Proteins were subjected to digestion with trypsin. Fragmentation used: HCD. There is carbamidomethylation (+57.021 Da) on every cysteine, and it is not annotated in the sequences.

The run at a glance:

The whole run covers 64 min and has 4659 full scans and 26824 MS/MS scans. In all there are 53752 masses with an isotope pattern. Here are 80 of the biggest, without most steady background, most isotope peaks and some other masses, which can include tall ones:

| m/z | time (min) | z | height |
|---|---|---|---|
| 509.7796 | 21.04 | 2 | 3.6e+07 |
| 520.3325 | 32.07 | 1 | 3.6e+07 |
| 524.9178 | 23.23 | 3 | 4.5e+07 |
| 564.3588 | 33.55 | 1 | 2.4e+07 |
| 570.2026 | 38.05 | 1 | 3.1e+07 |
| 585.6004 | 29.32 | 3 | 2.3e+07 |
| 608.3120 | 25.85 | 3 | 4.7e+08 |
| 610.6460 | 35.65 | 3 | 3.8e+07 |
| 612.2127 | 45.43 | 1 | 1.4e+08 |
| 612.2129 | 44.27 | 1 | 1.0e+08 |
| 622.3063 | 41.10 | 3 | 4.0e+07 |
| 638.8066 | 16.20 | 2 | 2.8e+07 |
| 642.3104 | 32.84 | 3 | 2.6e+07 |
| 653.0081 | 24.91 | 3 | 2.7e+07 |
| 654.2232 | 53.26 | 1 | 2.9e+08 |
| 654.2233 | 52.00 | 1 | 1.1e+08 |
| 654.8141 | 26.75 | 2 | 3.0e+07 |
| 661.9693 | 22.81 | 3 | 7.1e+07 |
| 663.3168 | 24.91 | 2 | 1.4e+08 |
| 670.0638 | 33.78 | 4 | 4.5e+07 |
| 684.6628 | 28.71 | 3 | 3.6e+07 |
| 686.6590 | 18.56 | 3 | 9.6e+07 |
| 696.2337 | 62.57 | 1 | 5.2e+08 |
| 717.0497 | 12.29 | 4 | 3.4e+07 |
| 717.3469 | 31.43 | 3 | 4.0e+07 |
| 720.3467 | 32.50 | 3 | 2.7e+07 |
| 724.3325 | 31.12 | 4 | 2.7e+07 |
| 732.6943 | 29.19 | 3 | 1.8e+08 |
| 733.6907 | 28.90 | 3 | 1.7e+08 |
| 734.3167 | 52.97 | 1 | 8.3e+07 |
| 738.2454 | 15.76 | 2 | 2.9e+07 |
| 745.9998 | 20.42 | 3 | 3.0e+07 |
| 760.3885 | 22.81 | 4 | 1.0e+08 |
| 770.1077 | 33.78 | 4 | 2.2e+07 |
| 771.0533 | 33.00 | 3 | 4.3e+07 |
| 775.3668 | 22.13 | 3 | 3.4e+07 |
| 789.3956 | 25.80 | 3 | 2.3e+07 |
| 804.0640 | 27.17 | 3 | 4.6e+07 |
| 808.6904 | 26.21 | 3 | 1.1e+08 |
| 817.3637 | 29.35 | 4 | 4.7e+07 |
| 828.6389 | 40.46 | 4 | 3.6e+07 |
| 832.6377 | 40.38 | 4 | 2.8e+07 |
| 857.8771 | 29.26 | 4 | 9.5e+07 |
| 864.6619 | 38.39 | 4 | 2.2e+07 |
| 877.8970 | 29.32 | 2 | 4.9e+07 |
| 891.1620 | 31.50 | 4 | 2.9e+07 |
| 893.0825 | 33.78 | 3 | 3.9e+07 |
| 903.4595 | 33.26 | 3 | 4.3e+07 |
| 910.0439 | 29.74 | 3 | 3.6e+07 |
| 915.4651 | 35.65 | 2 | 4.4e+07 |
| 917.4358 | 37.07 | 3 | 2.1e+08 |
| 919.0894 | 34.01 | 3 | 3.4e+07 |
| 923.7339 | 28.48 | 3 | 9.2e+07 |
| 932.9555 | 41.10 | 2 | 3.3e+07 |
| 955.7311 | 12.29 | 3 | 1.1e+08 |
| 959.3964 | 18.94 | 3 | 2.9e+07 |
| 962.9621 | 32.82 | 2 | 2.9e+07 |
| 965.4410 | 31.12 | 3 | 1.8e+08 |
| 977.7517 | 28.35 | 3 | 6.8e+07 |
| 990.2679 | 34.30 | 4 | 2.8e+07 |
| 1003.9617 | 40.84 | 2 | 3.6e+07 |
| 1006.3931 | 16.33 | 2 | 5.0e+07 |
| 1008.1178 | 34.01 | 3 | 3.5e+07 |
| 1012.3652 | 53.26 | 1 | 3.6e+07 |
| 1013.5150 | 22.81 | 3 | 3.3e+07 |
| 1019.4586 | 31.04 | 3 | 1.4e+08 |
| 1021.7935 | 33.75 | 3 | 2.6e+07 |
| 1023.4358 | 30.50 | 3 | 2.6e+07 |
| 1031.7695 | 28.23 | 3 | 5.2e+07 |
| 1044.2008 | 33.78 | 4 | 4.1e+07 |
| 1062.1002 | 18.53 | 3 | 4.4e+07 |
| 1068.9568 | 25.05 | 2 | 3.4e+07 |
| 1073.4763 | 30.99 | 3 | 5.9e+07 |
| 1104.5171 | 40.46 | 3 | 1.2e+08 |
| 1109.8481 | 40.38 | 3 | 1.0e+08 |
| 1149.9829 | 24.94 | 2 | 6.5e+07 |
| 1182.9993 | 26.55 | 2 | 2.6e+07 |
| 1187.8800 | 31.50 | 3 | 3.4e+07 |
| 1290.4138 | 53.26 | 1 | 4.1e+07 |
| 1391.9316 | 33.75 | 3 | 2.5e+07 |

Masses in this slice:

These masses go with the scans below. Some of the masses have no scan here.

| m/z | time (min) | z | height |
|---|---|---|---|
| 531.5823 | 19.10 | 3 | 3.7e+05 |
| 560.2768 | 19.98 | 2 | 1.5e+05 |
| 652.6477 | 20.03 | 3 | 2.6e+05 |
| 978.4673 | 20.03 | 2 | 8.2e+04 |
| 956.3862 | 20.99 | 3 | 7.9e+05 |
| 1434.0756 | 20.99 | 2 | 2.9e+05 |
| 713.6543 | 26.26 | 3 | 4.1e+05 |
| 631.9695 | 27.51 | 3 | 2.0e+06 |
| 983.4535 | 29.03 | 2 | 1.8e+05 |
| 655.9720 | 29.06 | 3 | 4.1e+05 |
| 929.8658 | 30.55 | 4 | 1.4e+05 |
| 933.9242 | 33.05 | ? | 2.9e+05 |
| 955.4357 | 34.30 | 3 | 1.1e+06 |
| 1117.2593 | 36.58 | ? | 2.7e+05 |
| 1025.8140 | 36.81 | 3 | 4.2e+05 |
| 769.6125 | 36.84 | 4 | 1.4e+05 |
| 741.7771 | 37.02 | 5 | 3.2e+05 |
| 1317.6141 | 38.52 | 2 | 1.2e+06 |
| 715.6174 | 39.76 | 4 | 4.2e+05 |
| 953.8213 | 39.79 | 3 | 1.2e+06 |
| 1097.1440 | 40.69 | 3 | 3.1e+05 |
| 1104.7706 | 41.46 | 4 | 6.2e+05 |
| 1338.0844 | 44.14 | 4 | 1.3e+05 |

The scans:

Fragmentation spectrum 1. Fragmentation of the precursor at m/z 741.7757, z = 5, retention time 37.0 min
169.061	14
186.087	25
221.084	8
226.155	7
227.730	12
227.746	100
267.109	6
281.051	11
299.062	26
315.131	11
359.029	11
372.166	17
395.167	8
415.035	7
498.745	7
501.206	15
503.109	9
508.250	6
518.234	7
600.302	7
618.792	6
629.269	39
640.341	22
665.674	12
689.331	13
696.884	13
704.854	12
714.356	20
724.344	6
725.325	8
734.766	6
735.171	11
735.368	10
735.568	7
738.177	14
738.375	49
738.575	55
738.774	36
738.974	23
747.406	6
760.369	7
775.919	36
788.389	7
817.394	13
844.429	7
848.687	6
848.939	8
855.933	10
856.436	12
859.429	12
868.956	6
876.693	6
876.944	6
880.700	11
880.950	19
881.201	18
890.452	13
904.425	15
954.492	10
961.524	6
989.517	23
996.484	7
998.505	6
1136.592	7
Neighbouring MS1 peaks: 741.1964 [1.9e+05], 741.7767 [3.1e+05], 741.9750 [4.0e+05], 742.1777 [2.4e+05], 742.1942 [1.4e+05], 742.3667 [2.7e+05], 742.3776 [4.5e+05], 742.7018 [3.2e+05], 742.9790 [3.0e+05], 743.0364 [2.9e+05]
Leading candidate: GQEVSPKVYFMKQTIGNSCGTIGLIHAVANNQDK [0.90]
Fragment ions: {"b2-17": 169.061, "b2": 186.087, "b3": 315.131, "y9(2+)": 498.745, "y12(2+)": 640.341, "b18(3+)": 665.674, "y13(2+)": 696.884, "prec-18(5+)": 738.177, "prec-17(5+)": 738.375, "prec-17(5+)+i": 738.575, "prec-17(5+)+2i": 738.774, "prec-17(5+)+3i": 738.974, "y14(2+)": 747.406, "y15(2+)": 775.919, "y7": 788.389, "y16(2+)": 855.933, "y16(2+)+i": 856.436, "y8": 859.429, "b15(2+)": 868.956, "y17-18(2+)": 890.452, "b17(2+)": 954.492, "y9": 996.484}

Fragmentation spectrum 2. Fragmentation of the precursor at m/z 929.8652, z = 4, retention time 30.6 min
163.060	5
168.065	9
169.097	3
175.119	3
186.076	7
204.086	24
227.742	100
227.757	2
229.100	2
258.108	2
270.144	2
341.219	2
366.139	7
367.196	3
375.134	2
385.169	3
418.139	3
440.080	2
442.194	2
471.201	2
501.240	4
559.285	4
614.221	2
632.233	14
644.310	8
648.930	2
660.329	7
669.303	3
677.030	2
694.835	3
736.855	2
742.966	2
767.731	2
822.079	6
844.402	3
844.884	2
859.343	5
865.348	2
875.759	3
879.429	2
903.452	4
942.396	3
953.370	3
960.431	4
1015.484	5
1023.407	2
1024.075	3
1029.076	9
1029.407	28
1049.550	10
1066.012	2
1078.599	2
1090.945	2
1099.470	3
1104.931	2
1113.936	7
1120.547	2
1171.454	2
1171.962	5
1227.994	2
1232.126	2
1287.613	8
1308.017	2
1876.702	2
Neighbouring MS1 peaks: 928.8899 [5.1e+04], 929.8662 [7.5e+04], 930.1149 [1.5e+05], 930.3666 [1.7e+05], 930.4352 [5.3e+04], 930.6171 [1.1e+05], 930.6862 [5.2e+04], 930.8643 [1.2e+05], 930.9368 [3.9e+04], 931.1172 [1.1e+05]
Leading candidate: GAECDVPMNQCIDPSCGGHGSCIDGNCVCAAGYK [0.90]
Fragment ions: {"b3": 258.108, "y3": 367.196, "b4": 418.139, "b6-18": 614.221, "b6": 632.233, "y6": 669.303, "y21(3+)": 742.966, "y28(3+)": 1029.076, "y28(3+)+i": 1029.407, "y10": 1099.470, "y21-18(2+)": 1104.931, "y21(2+)": 1113.936, "y22(2+)": 1171.454, "y22(2+)+i": 1171.962, "y23(2+)": 1227.994, "y24(2+)": 1308.017}
Likely co-fragmented peptide: SATPATDGSATPATDGSVTPATDGSITPATDGSVTPATDR, charge 4, m/z 930.19; its peaks: y1 175.119, y5 559.285, y6 660.329, y9 903.452, b11 960.431, y13 1287.613

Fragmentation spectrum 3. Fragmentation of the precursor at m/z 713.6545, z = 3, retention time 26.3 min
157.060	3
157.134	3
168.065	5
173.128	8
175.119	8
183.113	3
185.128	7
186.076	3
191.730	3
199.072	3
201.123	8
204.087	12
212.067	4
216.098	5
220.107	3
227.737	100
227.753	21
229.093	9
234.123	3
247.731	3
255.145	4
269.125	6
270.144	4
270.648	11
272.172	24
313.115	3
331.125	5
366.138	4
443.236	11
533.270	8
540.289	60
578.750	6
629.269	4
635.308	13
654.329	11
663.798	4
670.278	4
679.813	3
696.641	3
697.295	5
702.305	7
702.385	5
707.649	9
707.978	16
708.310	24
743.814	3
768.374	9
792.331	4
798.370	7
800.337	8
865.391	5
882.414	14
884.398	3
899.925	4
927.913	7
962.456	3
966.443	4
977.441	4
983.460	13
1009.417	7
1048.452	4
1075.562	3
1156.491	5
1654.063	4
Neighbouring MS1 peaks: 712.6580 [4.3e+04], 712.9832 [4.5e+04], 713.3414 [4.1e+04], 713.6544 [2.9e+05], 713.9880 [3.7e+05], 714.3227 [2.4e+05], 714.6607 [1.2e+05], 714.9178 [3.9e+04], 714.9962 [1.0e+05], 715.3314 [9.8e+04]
Leading candidate: LSSQDSYNNFTNNNPGNPR [0.99]
Fragment ions: {"a2": 173.128, "y1": 175.119, "b2-18": 183.113, "b2": 201.123, "internal SQ": 216.098, "internal NN": 229.093, "y2-17": 255.145, "internal NPG": 269.125, "b3-18": 270.144, "y5(2+)": 270.648, "y2": 272.172, "internal SQD-18": 313.115, "internal SQD": 331.125, "y4": 443.236, "y5": 540.289, "y6": 654.329, "y12(2+)": 679.813, "prec-18(3+)": 707.649, "prec-17(3+)": 707.978, "prec-17(3+)+i": 708.310, "y7": 768.374, "y8-17": 865.391, "y8": 882.414, "y9-17": 966.443, "y9": 983.460, "b9": 1009.417, "b10": 1156.491}

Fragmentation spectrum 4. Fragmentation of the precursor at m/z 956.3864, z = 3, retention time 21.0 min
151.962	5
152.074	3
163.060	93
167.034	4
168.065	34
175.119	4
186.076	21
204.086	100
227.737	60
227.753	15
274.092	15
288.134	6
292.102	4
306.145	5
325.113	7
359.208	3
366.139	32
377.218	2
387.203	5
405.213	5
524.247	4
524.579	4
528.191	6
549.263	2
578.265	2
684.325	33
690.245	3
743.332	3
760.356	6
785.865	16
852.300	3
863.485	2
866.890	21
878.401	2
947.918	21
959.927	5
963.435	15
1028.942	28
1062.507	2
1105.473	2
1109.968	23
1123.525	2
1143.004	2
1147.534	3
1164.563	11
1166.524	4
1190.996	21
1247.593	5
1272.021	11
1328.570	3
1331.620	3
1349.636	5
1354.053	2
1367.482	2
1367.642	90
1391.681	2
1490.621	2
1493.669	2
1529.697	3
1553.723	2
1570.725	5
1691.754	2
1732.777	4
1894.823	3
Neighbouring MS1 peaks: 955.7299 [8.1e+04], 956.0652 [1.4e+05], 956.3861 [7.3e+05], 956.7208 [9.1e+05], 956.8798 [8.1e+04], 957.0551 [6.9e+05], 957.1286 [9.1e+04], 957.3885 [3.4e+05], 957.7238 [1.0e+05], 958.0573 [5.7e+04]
Leading candidate: FGTVPNGSTER with an N-glycan of about 1703 Da, composition not settled [0.90]
Fragment ions: {"HexNAc-2H2O": 168.065, "y1": 175.119, "HexNAc-H2O": 186.076, "HexNAc": 204.086, "b3-18": 288.134, "b3": 306.145, "HexHexNAc": 366.139, "a4": 377.218, "b4-18": 387.203, "b4": 405.213, "Y2(3+)": 524.247, "Y2(3+)+i": 524.579, "Hex2HexNAc": 528.191, "y5": 549.263, "Y3(3+)": 578.265, "Y1(2+)": 684.325, "b8-17": 743.332, "b8": 760.356, "Y2(2+)": 785.865, "Y3(2+)": 866.890, "Y4(2+)": 947.918, "Y5(2+)": 1028.942, "Y0": 1164.563, "Y1": 1367.642, "Y2": 1570.725, "Y3": 1732.777, "Y4": 1894.823}

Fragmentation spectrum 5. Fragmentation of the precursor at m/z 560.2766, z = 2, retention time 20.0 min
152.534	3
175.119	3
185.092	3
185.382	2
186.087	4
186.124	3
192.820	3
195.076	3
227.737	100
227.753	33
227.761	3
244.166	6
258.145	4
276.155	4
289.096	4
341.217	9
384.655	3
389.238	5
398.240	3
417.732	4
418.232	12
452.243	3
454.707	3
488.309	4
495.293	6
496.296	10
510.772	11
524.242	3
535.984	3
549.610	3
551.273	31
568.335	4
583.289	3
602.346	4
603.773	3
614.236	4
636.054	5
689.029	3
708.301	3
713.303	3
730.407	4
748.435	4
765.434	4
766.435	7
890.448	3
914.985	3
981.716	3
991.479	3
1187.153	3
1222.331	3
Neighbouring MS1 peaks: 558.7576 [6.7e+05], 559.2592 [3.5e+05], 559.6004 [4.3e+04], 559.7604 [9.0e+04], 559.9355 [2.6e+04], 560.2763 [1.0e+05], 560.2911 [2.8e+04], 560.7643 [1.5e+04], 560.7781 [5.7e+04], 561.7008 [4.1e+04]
Leading candidate: QTCQNVLEK [0.99]
Fragment ions: {"y2-18": 258.145, "y2": 276.155, "y3": 389.238, "y4": 488.309, "prec-18(2+)": 551.273, "y5": 602.346, "b5-18": 614.236, "b6-18": 713.303, "y6": 730.407, "y7": 890.448, "y8": 991.479}

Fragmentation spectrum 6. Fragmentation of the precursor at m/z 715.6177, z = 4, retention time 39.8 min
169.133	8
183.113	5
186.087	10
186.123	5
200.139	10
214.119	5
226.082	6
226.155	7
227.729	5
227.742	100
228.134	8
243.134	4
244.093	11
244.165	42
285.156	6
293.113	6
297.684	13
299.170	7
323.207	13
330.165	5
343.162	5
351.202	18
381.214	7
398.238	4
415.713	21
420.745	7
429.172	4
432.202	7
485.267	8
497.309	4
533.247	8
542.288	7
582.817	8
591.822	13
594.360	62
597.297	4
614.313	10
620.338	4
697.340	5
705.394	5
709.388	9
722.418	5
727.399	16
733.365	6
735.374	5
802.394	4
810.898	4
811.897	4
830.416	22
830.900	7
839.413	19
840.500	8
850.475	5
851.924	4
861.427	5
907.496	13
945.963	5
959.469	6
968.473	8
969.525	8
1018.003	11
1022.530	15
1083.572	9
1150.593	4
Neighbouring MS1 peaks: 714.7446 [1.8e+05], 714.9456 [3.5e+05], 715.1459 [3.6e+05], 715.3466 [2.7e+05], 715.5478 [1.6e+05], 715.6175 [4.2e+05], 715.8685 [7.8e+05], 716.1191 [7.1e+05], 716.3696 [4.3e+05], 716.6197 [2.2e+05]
Leading candidate: QVAVSELLENVGQVNEQDGGAQPGPVPK [0.99]
Fragment ions: {"internal GQ": 186.087, "internal NV-28": 186.123, "a2": 200.139, "internal NV": 214.119, "internal EN-18": 226.082, "y2-18": 226.155, "b2": 228.134, "internal EL": 243.134, "internal EN": 244.093, "y2": 244.165, "internal VGQ": 285.156, "y6(2+)": 297.684, "b3": 299.170, "internal SEL": 330.165, "internal ENV": 343.162, "internal PGPV": 351.202, "b4-17": 381.214, "b4": 398.238, "b5": 485.267, "y5": 497.309, "y6": 594.360, "b6": 614.313, "y14(2+)": 697.340, "y7-17": 705.394, "b7-18": 709.388, "y7": 722.418, "b7": 727.399, "y16-17(2+)": 802.394, "y16(2+)": 810.898, "y17-18(2+)": 830.416, "y17-17(2+)": 830.900, "y17(2+)": 839.413, "y9": 850.475, "y10": 907.496, "y19(2+)": 945.963, "b9": 969.525, "y11": 1022.530, "b10": 1083.572, "y12": 1150.593}
Likely co-fragmented peptide: HQQLLDLAQDHFSSVSQVYEEDAVPSITPCR, charge 5, m/z 714.75; its peaks: y3 432.202, y4 533.247, y6 733.365, b6 735.374

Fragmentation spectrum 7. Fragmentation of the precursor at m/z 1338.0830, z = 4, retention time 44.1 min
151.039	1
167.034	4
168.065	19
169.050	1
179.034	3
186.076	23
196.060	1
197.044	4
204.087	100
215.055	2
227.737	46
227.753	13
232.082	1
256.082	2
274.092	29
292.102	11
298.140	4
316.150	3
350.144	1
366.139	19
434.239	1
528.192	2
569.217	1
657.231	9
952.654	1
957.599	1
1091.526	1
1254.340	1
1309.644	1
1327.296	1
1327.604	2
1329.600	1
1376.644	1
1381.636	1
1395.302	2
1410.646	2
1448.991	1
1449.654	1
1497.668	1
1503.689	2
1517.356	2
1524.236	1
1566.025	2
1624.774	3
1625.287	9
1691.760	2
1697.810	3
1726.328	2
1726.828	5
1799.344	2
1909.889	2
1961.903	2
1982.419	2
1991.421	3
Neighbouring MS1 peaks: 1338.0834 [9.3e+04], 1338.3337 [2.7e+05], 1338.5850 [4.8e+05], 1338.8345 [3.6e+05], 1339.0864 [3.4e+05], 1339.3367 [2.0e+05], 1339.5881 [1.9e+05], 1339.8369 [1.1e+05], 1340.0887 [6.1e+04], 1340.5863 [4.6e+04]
Leading candidate: DSLLPVTLQCN(HexNAc6Hex4Fuc1NeuAc1)LTSSSHTLMYSYWTK [0.90]
Fragment ions: {"HexNAc-2H2O": 168.065, "HexNAc-H2O": 186.076, "HexNAc": 204.087, "NeuAc-H2O": 274.092, "NeuAc": 292.102, "b3-18": 298.140, "b3": 316.150, "HexHexNAc": 366.139, "y3": 434.239, "Hex2HexNAc": 528.192, "HexHexNAcNeuAc": 657.231, "y8": 1091.526, "y12": 1503.689, "Y1(2+)": 1624.774, "Y1(2+)+i": 1625.287, "y14": 1691.760, "Y1+Fuc(2+)": 1697.810, "Y2(2+)": 1726.328, "Y2(2+)+i": 1726.828, "Y2+Fuc(2+)": 1799.344}

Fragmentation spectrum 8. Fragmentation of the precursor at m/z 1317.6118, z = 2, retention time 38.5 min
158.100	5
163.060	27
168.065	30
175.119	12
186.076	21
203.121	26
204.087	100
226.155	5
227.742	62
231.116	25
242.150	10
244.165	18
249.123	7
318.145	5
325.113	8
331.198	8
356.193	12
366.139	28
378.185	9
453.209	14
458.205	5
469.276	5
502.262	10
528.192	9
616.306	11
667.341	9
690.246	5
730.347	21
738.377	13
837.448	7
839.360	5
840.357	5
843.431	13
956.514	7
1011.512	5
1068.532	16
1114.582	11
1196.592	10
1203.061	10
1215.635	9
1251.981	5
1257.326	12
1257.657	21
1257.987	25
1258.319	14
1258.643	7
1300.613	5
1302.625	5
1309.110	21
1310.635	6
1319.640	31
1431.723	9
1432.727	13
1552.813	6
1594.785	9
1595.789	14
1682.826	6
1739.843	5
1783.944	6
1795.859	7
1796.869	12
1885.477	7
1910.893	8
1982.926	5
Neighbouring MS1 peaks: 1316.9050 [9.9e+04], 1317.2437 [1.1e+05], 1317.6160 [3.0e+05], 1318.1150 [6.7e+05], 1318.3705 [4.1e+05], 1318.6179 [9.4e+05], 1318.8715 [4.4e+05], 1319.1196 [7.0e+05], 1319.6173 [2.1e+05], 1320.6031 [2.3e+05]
Leading candidate: FTVQM(ox)TDGGTREIGSALTRMCMR [0.60]
Fragment ions: {"y1": 175.119, "b2-18": 231.116, "b2": 249.123, "b7": 839.360, "b7+i": 840.357, "prec-17(2+)": 1309.110, "y16": 1795.859, "y16+i": 1796.869, "y17": 1910.893}

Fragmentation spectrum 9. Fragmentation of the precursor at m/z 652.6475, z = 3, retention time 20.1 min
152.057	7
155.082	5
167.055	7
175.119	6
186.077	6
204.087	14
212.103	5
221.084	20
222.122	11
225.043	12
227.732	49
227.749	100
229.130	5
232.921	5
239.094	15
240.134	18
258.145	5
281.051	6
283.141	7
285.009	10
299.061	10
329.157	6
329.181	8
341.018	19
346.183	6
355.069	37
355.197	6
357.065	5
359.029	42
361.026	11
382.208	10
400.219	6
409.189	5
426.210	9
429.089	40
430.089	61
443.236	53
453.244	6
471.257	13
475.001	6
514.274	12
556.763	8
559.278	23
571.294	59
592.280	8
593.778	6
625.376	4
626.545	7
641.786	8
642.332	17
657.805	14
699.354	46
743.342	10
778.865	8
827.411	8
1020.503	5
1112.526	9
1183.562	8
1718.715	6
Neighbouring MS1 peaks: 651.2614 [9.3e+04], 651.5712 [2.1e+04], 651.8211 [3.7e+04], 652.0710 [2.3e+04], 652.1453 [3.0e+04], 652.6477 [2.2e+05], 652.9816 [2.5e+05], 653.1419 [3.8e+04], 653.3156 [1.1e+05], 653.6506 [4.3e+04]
Leading candidate: GTVAAASSGAAGGGGGGAGAGAPGGGR [0.99]
Fragment ions: {"y1": 175.119, "internal PGG": 212.103, "y5(2+)": 222.122, "b3-18": 240.134, "b3": 258.145, "internal GAPG": 283.141, "y4-17": 329.157, "b4": 329.181, "y4": 346.183, "b5-18": 382.208, "b5": 400.219, "y5-17": 426.210, "y5": 443.236, "b6-18": 453.244, "b6": 471.257, "y6": 514.274, "y16(2+)": 556.763, "y7": 571.294, "y17(2+)": 592.280, "y8": 642.332, "y9": 699.354, "y21(2+)": 743.342, "y22(2+)": 778.865, "y11": 827.411, "y16": 1112.526, "y17": 1183.562}

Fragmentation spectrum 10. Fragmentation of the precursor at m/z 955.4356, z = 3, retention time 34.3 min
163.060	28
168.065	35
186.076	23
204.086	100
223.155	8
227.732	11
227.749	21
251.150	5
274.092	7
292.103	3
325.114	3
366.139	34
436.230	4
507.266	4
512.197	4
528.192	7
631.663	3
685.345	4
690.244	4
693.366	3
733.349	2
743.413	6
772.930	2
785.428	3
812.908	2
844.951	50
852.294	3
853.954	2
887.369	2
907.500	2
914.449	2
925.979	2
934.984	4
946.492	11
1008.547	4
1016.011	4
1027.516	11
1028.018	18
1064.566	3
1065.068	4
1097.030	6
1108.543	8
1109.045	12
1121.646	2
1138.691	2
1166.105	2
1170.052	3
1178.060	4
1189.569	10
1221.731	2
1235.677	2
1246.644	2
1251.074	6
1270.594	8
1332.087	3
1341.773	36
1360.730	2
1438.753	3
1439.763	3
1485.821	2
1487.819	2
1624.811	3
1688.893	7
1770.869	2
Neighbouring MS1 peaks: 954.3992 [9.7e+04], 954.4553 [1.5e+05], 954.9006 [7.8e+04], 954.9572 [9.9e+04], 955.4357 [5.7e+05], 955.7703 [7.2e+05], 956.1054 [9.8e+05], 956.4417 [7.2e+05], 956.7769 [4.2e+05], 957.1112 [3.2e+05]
Leading candidate: HINLTTLSVAGGFR, glycosylated (about 1378 Da of glycan, composition uncertain) [0.90]
Fragment ions: {"HexNAc-2H2O": 168.065, "HexNAc-H2O": 186.076, "HexNAc": 204.086, "a2": 223.155, "b2": 251.150, "HexHexNAc": 366.139, "y4": 436.230, "y5": 507.266, "Hex2HexNAc": 528.192, "Y3(3+)": 685.345, "y7": 693.366, "Y0(2+)": 743.413, "Y1(2+)": 844.951, "y9": 907.500, "Y2(2+)": 946.492, "y10": 1008.547, "Y3(2+)": 1027.516, "Y3(2+)+i": 1028.018, "Y4(2+)": 1108.543, "Y4(2+)+i": 1109.045, "Y5(2+)": 1189.569, "y12": 1235.677, "Y0": 1485.821, "Y1": 1688.893}

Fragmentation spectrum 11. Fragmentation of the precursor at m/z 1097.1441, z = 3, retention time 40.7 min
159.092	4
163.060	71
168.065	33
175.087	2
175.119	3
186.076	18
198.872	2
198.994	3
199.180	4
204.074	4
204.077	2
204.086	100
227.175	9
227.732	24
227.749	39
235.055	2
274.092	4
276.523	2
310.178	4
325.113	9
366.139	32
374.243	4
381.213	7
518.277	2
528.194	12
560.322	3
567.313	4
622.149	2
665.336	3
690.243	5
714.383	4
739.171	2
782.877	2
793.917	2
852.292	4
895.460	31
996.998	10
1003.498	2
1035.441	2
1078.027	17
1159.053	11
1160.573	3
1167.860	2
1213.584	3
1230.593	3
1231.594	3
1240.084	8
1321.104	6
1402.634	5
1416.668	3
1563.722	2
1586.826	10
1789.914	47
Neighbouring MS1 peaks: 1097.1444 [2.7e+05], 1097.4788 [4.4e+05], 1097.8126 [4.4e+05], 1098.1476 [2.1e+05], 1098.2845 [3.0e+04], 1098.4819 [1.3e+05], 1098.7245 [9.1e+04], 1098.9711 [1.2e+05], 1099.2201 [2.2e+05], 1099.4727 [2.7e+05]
Leading candidate: ILFWAQN(HexNAc2Hex8)FSVAYK [0.90]
Fragment ions: {"W immonium": 159.092, "HexNAc-2H2O": 168.065, "HexNAc-H2O": 186.076, "a2": 199.180, "HexNAc": 204.086, "b2": 227.175, "y2": 310.178, "HexHexNAc": 366.139, "b3": 374.243, "y3": 381.213, "internal LFWA": 518.277, "Hex2HexNAc": 528.194, "b4": 560.322, "y5": 567.313, "y6": 714.383, "Y0(2+)": 793.917, "Y1(2+)": 895.460, "Y2(2+)": 996.998, "b8-17": 1003.498, "Y3(2+)": 1078.027, "Y4(2+)": 1159.053, "Y5(2+)": 1240.084, "Y0": 1586.826, "Y1": 1789.914}

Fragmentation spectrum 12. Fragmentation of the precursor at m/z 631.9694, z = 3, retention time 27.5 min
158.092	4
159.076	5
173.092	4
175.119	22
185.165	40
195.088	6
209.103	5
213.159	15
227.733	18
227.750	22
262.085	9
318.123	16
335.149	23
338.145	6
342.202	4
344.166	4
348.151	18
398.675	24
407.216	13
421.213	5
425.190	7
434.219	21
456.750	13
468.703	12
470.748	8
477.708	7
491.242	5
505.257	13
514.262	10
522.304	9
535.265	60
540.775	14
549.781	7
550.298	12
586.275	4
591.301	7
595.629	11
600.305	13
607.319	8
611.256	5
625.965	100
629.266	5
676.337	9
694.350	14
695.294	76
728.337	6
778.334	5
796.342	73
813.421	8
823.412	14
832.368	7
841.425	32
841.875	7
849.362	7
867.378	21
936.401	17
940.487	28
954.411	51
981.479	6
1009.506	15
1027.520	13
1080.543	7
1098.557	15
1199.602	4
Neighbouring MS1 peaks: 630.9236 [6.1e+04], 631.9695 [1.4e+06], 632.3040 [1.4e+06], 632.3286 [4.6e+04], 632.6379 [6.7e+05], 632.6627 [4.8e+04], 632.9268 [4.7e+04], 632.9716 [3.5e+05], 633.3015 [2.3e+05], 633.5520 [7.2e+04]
Leading candidate: LVEAHGSFVSATCTVCR [0.99]
Fragment ions: {"y1-17": 158.092, "internal SA": 159.076, "internal AT": 173.092, "y1": 175.119, "a2": 185.165, "internal HG": 195.088, "internal AH": 209.103, "b2": 213.159, "internal TC": 262.085, "y2-17": 318.123, "y2": 335.149, "internal EAH": 338.145, "b3": 342.202, "y5(2+)": 348.151, "y6(2+)": 398.675, "b8(2+)": 421.213, "y7-18(2+)": 425.190, "y3": 434.219, "y8-18(2+)": 468.703, "b9(2+)": 470.748, "y8(2+)": 477.708, "b10-18(2+)": 505.257, "b10(2+)": 514.262, "a5": 522.304, "y4": 535.265, "b11-18(2+)": 540.775, "b11(2+)": 549.781, "b5": 550.298, "b12-18(2+)": 591.301, "b12(2+)": 600.305, "b6": 607.319, "prec-18(3+)": 625.965, "b7-18": 676.337, "b7": 694.350, "y5": 695.294, "y6-18": 778.334, "y6": 796.342, "a8": 813.421, "b8-18": 823.412, "y15-18(2+)": 832.368, "b8": 841.425, "y7-18": 849.362, "y7": 867.378, "y8-18": 936.401, "b9": 940.487, "y8": 954.411, "b10-18": 1009.506, "b10": 1027.520, "b11-18": 1080.543, "b11": 1098.557, "b12": 1199.602}

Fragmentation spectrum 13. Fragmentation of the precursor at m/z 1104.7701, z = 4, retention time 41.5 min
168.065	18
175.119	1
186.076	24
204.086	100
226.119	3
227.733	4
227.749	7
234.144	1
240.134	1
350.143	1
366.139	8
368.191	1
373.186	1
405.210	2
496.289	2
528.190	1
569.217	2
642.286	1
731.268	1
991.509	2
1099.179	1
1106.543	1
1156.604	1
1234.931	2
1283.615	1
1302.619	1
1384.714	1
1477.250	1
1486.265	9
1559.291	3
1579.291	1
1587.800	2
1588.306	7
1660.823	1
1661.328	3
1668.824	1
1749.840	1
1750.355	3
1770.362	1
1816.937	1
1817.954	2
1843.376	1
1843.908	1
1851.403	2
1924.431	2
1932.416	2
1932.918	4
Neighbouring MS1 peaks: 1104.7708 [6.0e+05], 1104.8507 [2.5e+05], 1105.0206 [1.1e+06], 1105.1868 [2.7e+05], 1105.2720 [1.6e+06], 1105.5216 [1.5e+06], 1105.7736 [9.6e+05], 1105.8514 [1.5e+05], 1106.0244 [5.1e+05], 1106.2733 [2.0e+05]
Leading candidate: not identified

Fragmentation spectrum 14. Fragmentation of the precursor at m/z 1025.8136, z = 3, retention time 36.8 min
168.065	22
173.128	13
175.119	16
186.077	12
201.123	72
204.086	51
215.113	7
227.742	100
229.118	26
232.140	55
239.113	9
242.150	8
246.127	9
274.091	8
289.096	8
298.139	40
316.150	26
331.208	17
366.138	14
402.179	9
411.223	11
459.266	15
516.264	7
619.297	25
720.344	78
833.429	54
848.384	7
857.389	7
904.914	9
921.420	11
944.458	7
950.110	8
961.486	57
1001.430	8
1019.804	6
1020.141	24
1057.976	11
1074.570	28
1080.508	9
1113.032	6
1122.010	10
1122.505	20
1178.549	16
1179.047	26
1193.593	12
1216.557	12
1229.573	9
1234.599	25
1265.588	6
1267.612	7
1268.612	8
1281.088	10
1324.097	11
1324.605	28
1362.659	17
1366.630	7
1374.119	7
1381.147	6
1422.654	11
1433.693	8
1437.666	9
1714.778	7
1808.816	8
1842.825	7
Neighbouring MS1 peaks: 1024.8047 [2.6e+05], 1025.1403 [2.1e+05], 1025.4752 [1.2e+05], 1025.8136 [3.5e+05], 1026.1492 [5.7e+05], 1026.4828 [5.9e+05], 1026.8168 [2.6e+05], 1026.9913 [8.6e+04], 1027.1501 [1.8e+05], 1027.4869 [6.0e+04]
Leading candidate: DLSLSEGDVHTLGCGTAQCLQITCQVGR [0.99]
Fragment ions: {"y1": 175.119, "a2": 201.123, "y2-17": 215.113, "b2": 229.118, "y2": 232.140, "internal HT": 239.113, "internal LQ": 242.150, "internal QC": 289.096, "b3-18": 298.139, "b3": 316.150, "y3": 331.208, "internal QCL": 402.179, "b4-18": 411.223, "y4": 459.266, "b5": 516.264, "y5": 619.297, "y6": 720.344, "y7": 833.429, "b17-18(2+)": 848.384, "b17(2+)": 857.389, "y16(2+)": 904.914, "b18(2+)": 921.420, "y8-17": 944.458, "y8": 961.486, "b19(2+)": 1001.430, "prec-18(3+)": 1019.804, "prec-17(3+)": 1020.141, "b20(2+)": 1057.976, "y9": 1074.570, "y19(2+)": 1080.508, "b21(2+)": 1122.010, "b21(2+)+i": 1122.505, "b22(2+)": 1178.549, "y21-17(2+)": 1179.047, "y10": 1234.599, "b12": 1267.612, "b12+i": 1268.612, "y24(2+)": 1324.097, "y24(2+)+i": 1324.605, "y11": 1362.659, "b26(2+)": 1422.654, "y12": 1433.693, "y16": 1808.816}

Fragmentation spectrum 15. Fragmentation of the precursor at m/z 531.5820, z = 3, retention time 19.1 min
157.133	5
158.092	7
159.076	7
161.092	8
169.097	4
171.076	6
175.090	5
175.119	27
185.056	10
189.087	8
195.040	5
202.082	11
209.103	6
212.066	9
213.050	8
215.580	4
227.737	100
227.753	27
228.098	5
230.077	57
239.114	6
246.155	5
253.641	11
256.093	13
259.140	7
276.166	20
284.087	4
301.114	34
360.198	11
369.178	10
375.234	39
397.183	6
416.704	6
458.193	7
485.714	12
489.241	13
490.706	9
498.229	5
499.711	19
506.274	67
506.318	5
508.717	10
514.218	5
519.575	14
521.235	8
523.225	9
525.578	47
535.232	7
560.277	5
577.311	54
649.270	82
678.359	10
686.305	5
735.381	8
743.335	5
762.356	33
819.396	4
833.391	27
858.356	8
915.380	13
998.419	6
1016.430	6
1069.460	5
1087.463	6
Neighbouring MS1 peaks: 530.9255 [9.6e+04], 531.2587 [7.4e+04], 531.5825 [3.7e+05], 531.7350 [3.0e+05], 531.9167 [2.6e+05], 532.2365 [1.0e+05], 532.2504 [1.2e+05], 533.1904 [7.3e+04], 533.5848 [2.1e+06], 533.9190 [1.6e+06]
Leading candidate: TSAHTSTGDGTAMVTR [0.99]
Fragment ions: {"y1-17": 158.092, "internal SA": 159.076, "a2": 161.092, "b2-18": 171.076, "y1": 175.119, "b2": 189.087, "internal AH": 209.103, "internal GDG": 230.077, "internal HT": 239.114, "y4(2+)": 253.641, "y2-17": 259.140, "y2": 276.166, "y3": 375.234, "b4": 397.183, "y8-18(2+)": 416.704, "b10(2+)": 458.193, "b5": 498.229, "b11-18(2+)": 499.711, "y4": 506.274, "b11(2+)": 508.717, "prec-18(3+)": 525.578, "b12-18(2+)": 535.232, "y5": 577.311, "y6": 678.359, "b7": 686.305, "y7": 735.381, "b8": 743.335, "b9": 858.356, "b10": 915.380, "b11-18": 998.419, "b11": 1016.430, "b12-18": 1069.460, "b12": 1087.463}

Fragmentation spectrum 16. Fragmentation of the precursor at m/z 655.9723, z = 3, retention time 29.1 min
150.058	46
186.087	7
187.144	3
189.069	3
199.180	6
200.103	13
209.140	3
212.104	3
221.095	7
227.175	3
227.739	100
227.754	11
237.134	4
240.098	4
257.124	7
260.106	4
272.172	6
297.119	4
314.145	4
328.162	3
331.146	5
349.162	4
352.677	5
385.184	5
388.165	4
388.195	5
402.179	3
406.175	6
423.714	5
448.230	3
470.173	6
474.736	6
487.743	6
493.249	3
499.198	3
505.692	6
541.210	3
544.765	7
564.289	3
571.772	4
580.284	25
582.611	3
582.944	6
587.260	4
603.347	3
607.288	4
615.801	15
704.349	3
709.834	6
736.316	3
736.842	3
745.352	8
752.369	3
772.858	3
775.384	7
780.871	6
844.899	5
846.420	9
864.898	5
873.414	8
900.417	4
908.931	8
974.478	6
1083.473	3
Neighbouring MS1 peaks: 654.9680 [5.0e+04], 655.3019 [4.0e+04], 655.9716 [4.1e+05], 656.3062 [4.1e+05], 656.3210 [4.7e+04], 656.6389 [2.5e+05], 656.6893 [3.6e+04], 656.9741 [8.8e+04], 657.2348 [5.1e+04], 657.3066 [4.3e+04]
Leading candidate: NPHVQQAAQNAAMGAAQGAM [0.99]
Fragment ions: {"y1": 150.058, "internal NA": 186.087, "internal MG": 189.069, "internal QA": 200.103, "internal HV-28": 209.140, "b2": 212.104, "y2": 221.095, "internal HV": 237.134, "internal QQ": 257.124, "y3-18": 260.106, "internal AQN": 314.145, "internal QQA": 328.162, "internal AAMG": 331.146, "b3": 349.162, "b6(2+)": 352.677, "internal AAQN": 385.184, "y4-18": 388.165, "b7(2+)": 388.195, "y4": 406.175, "b8(2+)": 423.714, "b4": 448.230, "b9(2+)": 487.743, "internal HVQQ": 493.249, "b10(2+)": 544.765, "b11-17(2+)": 571.772, "b11(2+)": 580.284, "b12-17(2+)": 607.288, "b12(2+)": 615.801, "b6": 704.349, "b14(2+)": 709.834, "y8": 736.316, "b15-17(2+)": 736.842, "b15(2+)": 745.352, "b7": 775.384, "b16(2+)": 780.871, "b17(2+)": 844.899, "b8": 846.420, "b18-17(2+)": 864.898, "b18(2+)": 873.414, "b19-17(2+)": 900.417, "b19(2+)": 908.931, "b9": 974.478}

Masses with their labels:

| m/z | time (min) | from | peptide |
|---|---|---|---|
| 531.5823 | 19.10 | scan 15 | TSAHTSTGDGTAMVTR |
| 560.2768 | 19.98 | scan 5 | QTCQNVLEK |
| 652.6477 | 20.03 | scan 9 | GTVAAASSGAAGGGGGGAGAGAPGGGR |
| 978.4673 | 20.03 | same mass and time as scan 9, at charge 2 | GTVAAASSGAAGGGGGGAGAGAPGGGR |
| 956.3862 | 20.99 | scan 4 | FGTVPNGSTER carrying about 1703 Da of N-glycan of unsettled composition |
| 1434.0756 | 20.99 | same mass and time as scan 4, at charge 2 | FGTVPNGSTER, glycosylated (about 1703 Da of glycan, composition uncertain) |
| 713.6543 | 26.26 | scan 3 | LSSQDSYNNFTNNNPGNPR |
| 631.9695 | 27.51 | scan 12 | LVEAHGSFVSATCTVCR |
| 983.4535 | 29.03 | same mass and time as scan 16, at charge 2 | NPHVQQAAQNAAMGAAQGAM |
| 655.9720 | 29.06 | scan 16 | NPHVQQAAQNAAMGAAQGAM |
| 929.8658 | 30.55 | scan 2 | GAECDVPMNQCIDPSCGGHGSCIDGNCVCAAGYK |
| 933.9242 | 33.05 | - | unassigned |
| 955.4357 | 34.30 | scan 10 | HINLTTLSVAGGFR plus an N-glycan near 1378 Da; its composition is open |
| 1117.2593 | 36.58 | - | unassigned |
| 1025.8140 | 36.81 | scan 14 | DLSLSEGDVHTLGCGTAQCLQITCQVGR |
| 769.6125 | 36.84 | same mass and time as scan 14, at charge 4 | DLSLSEGDVHTLGCGTAQCLQITCQVGR |
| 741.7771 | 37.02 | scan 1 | GQEVSPKVYFMKQTIGNSCGTIGLIHAVANNQDK |
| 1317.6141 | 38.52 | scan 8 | FTVQM(ox)TDGGTREIGSALTRMCMR (uncertain) |
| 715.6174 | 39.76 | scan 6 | QVAVSELLENVGQVNEQDGGAQPGPVPK |
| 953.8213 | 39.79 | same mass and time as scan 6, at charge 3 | QVAVSELLENVGQVNEQDGGAQPGPVPK |
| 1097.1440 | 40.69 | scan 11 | ILFWAQN(HexNAc2Hex8)FSVAYK |
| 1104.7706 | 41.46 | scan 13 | unassigned |
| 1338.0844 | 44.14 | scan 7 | DSLLPVTLQCN(HexNAc6Hex4Fuc1NeuAc1)LTSSSHTLMYSYWTK |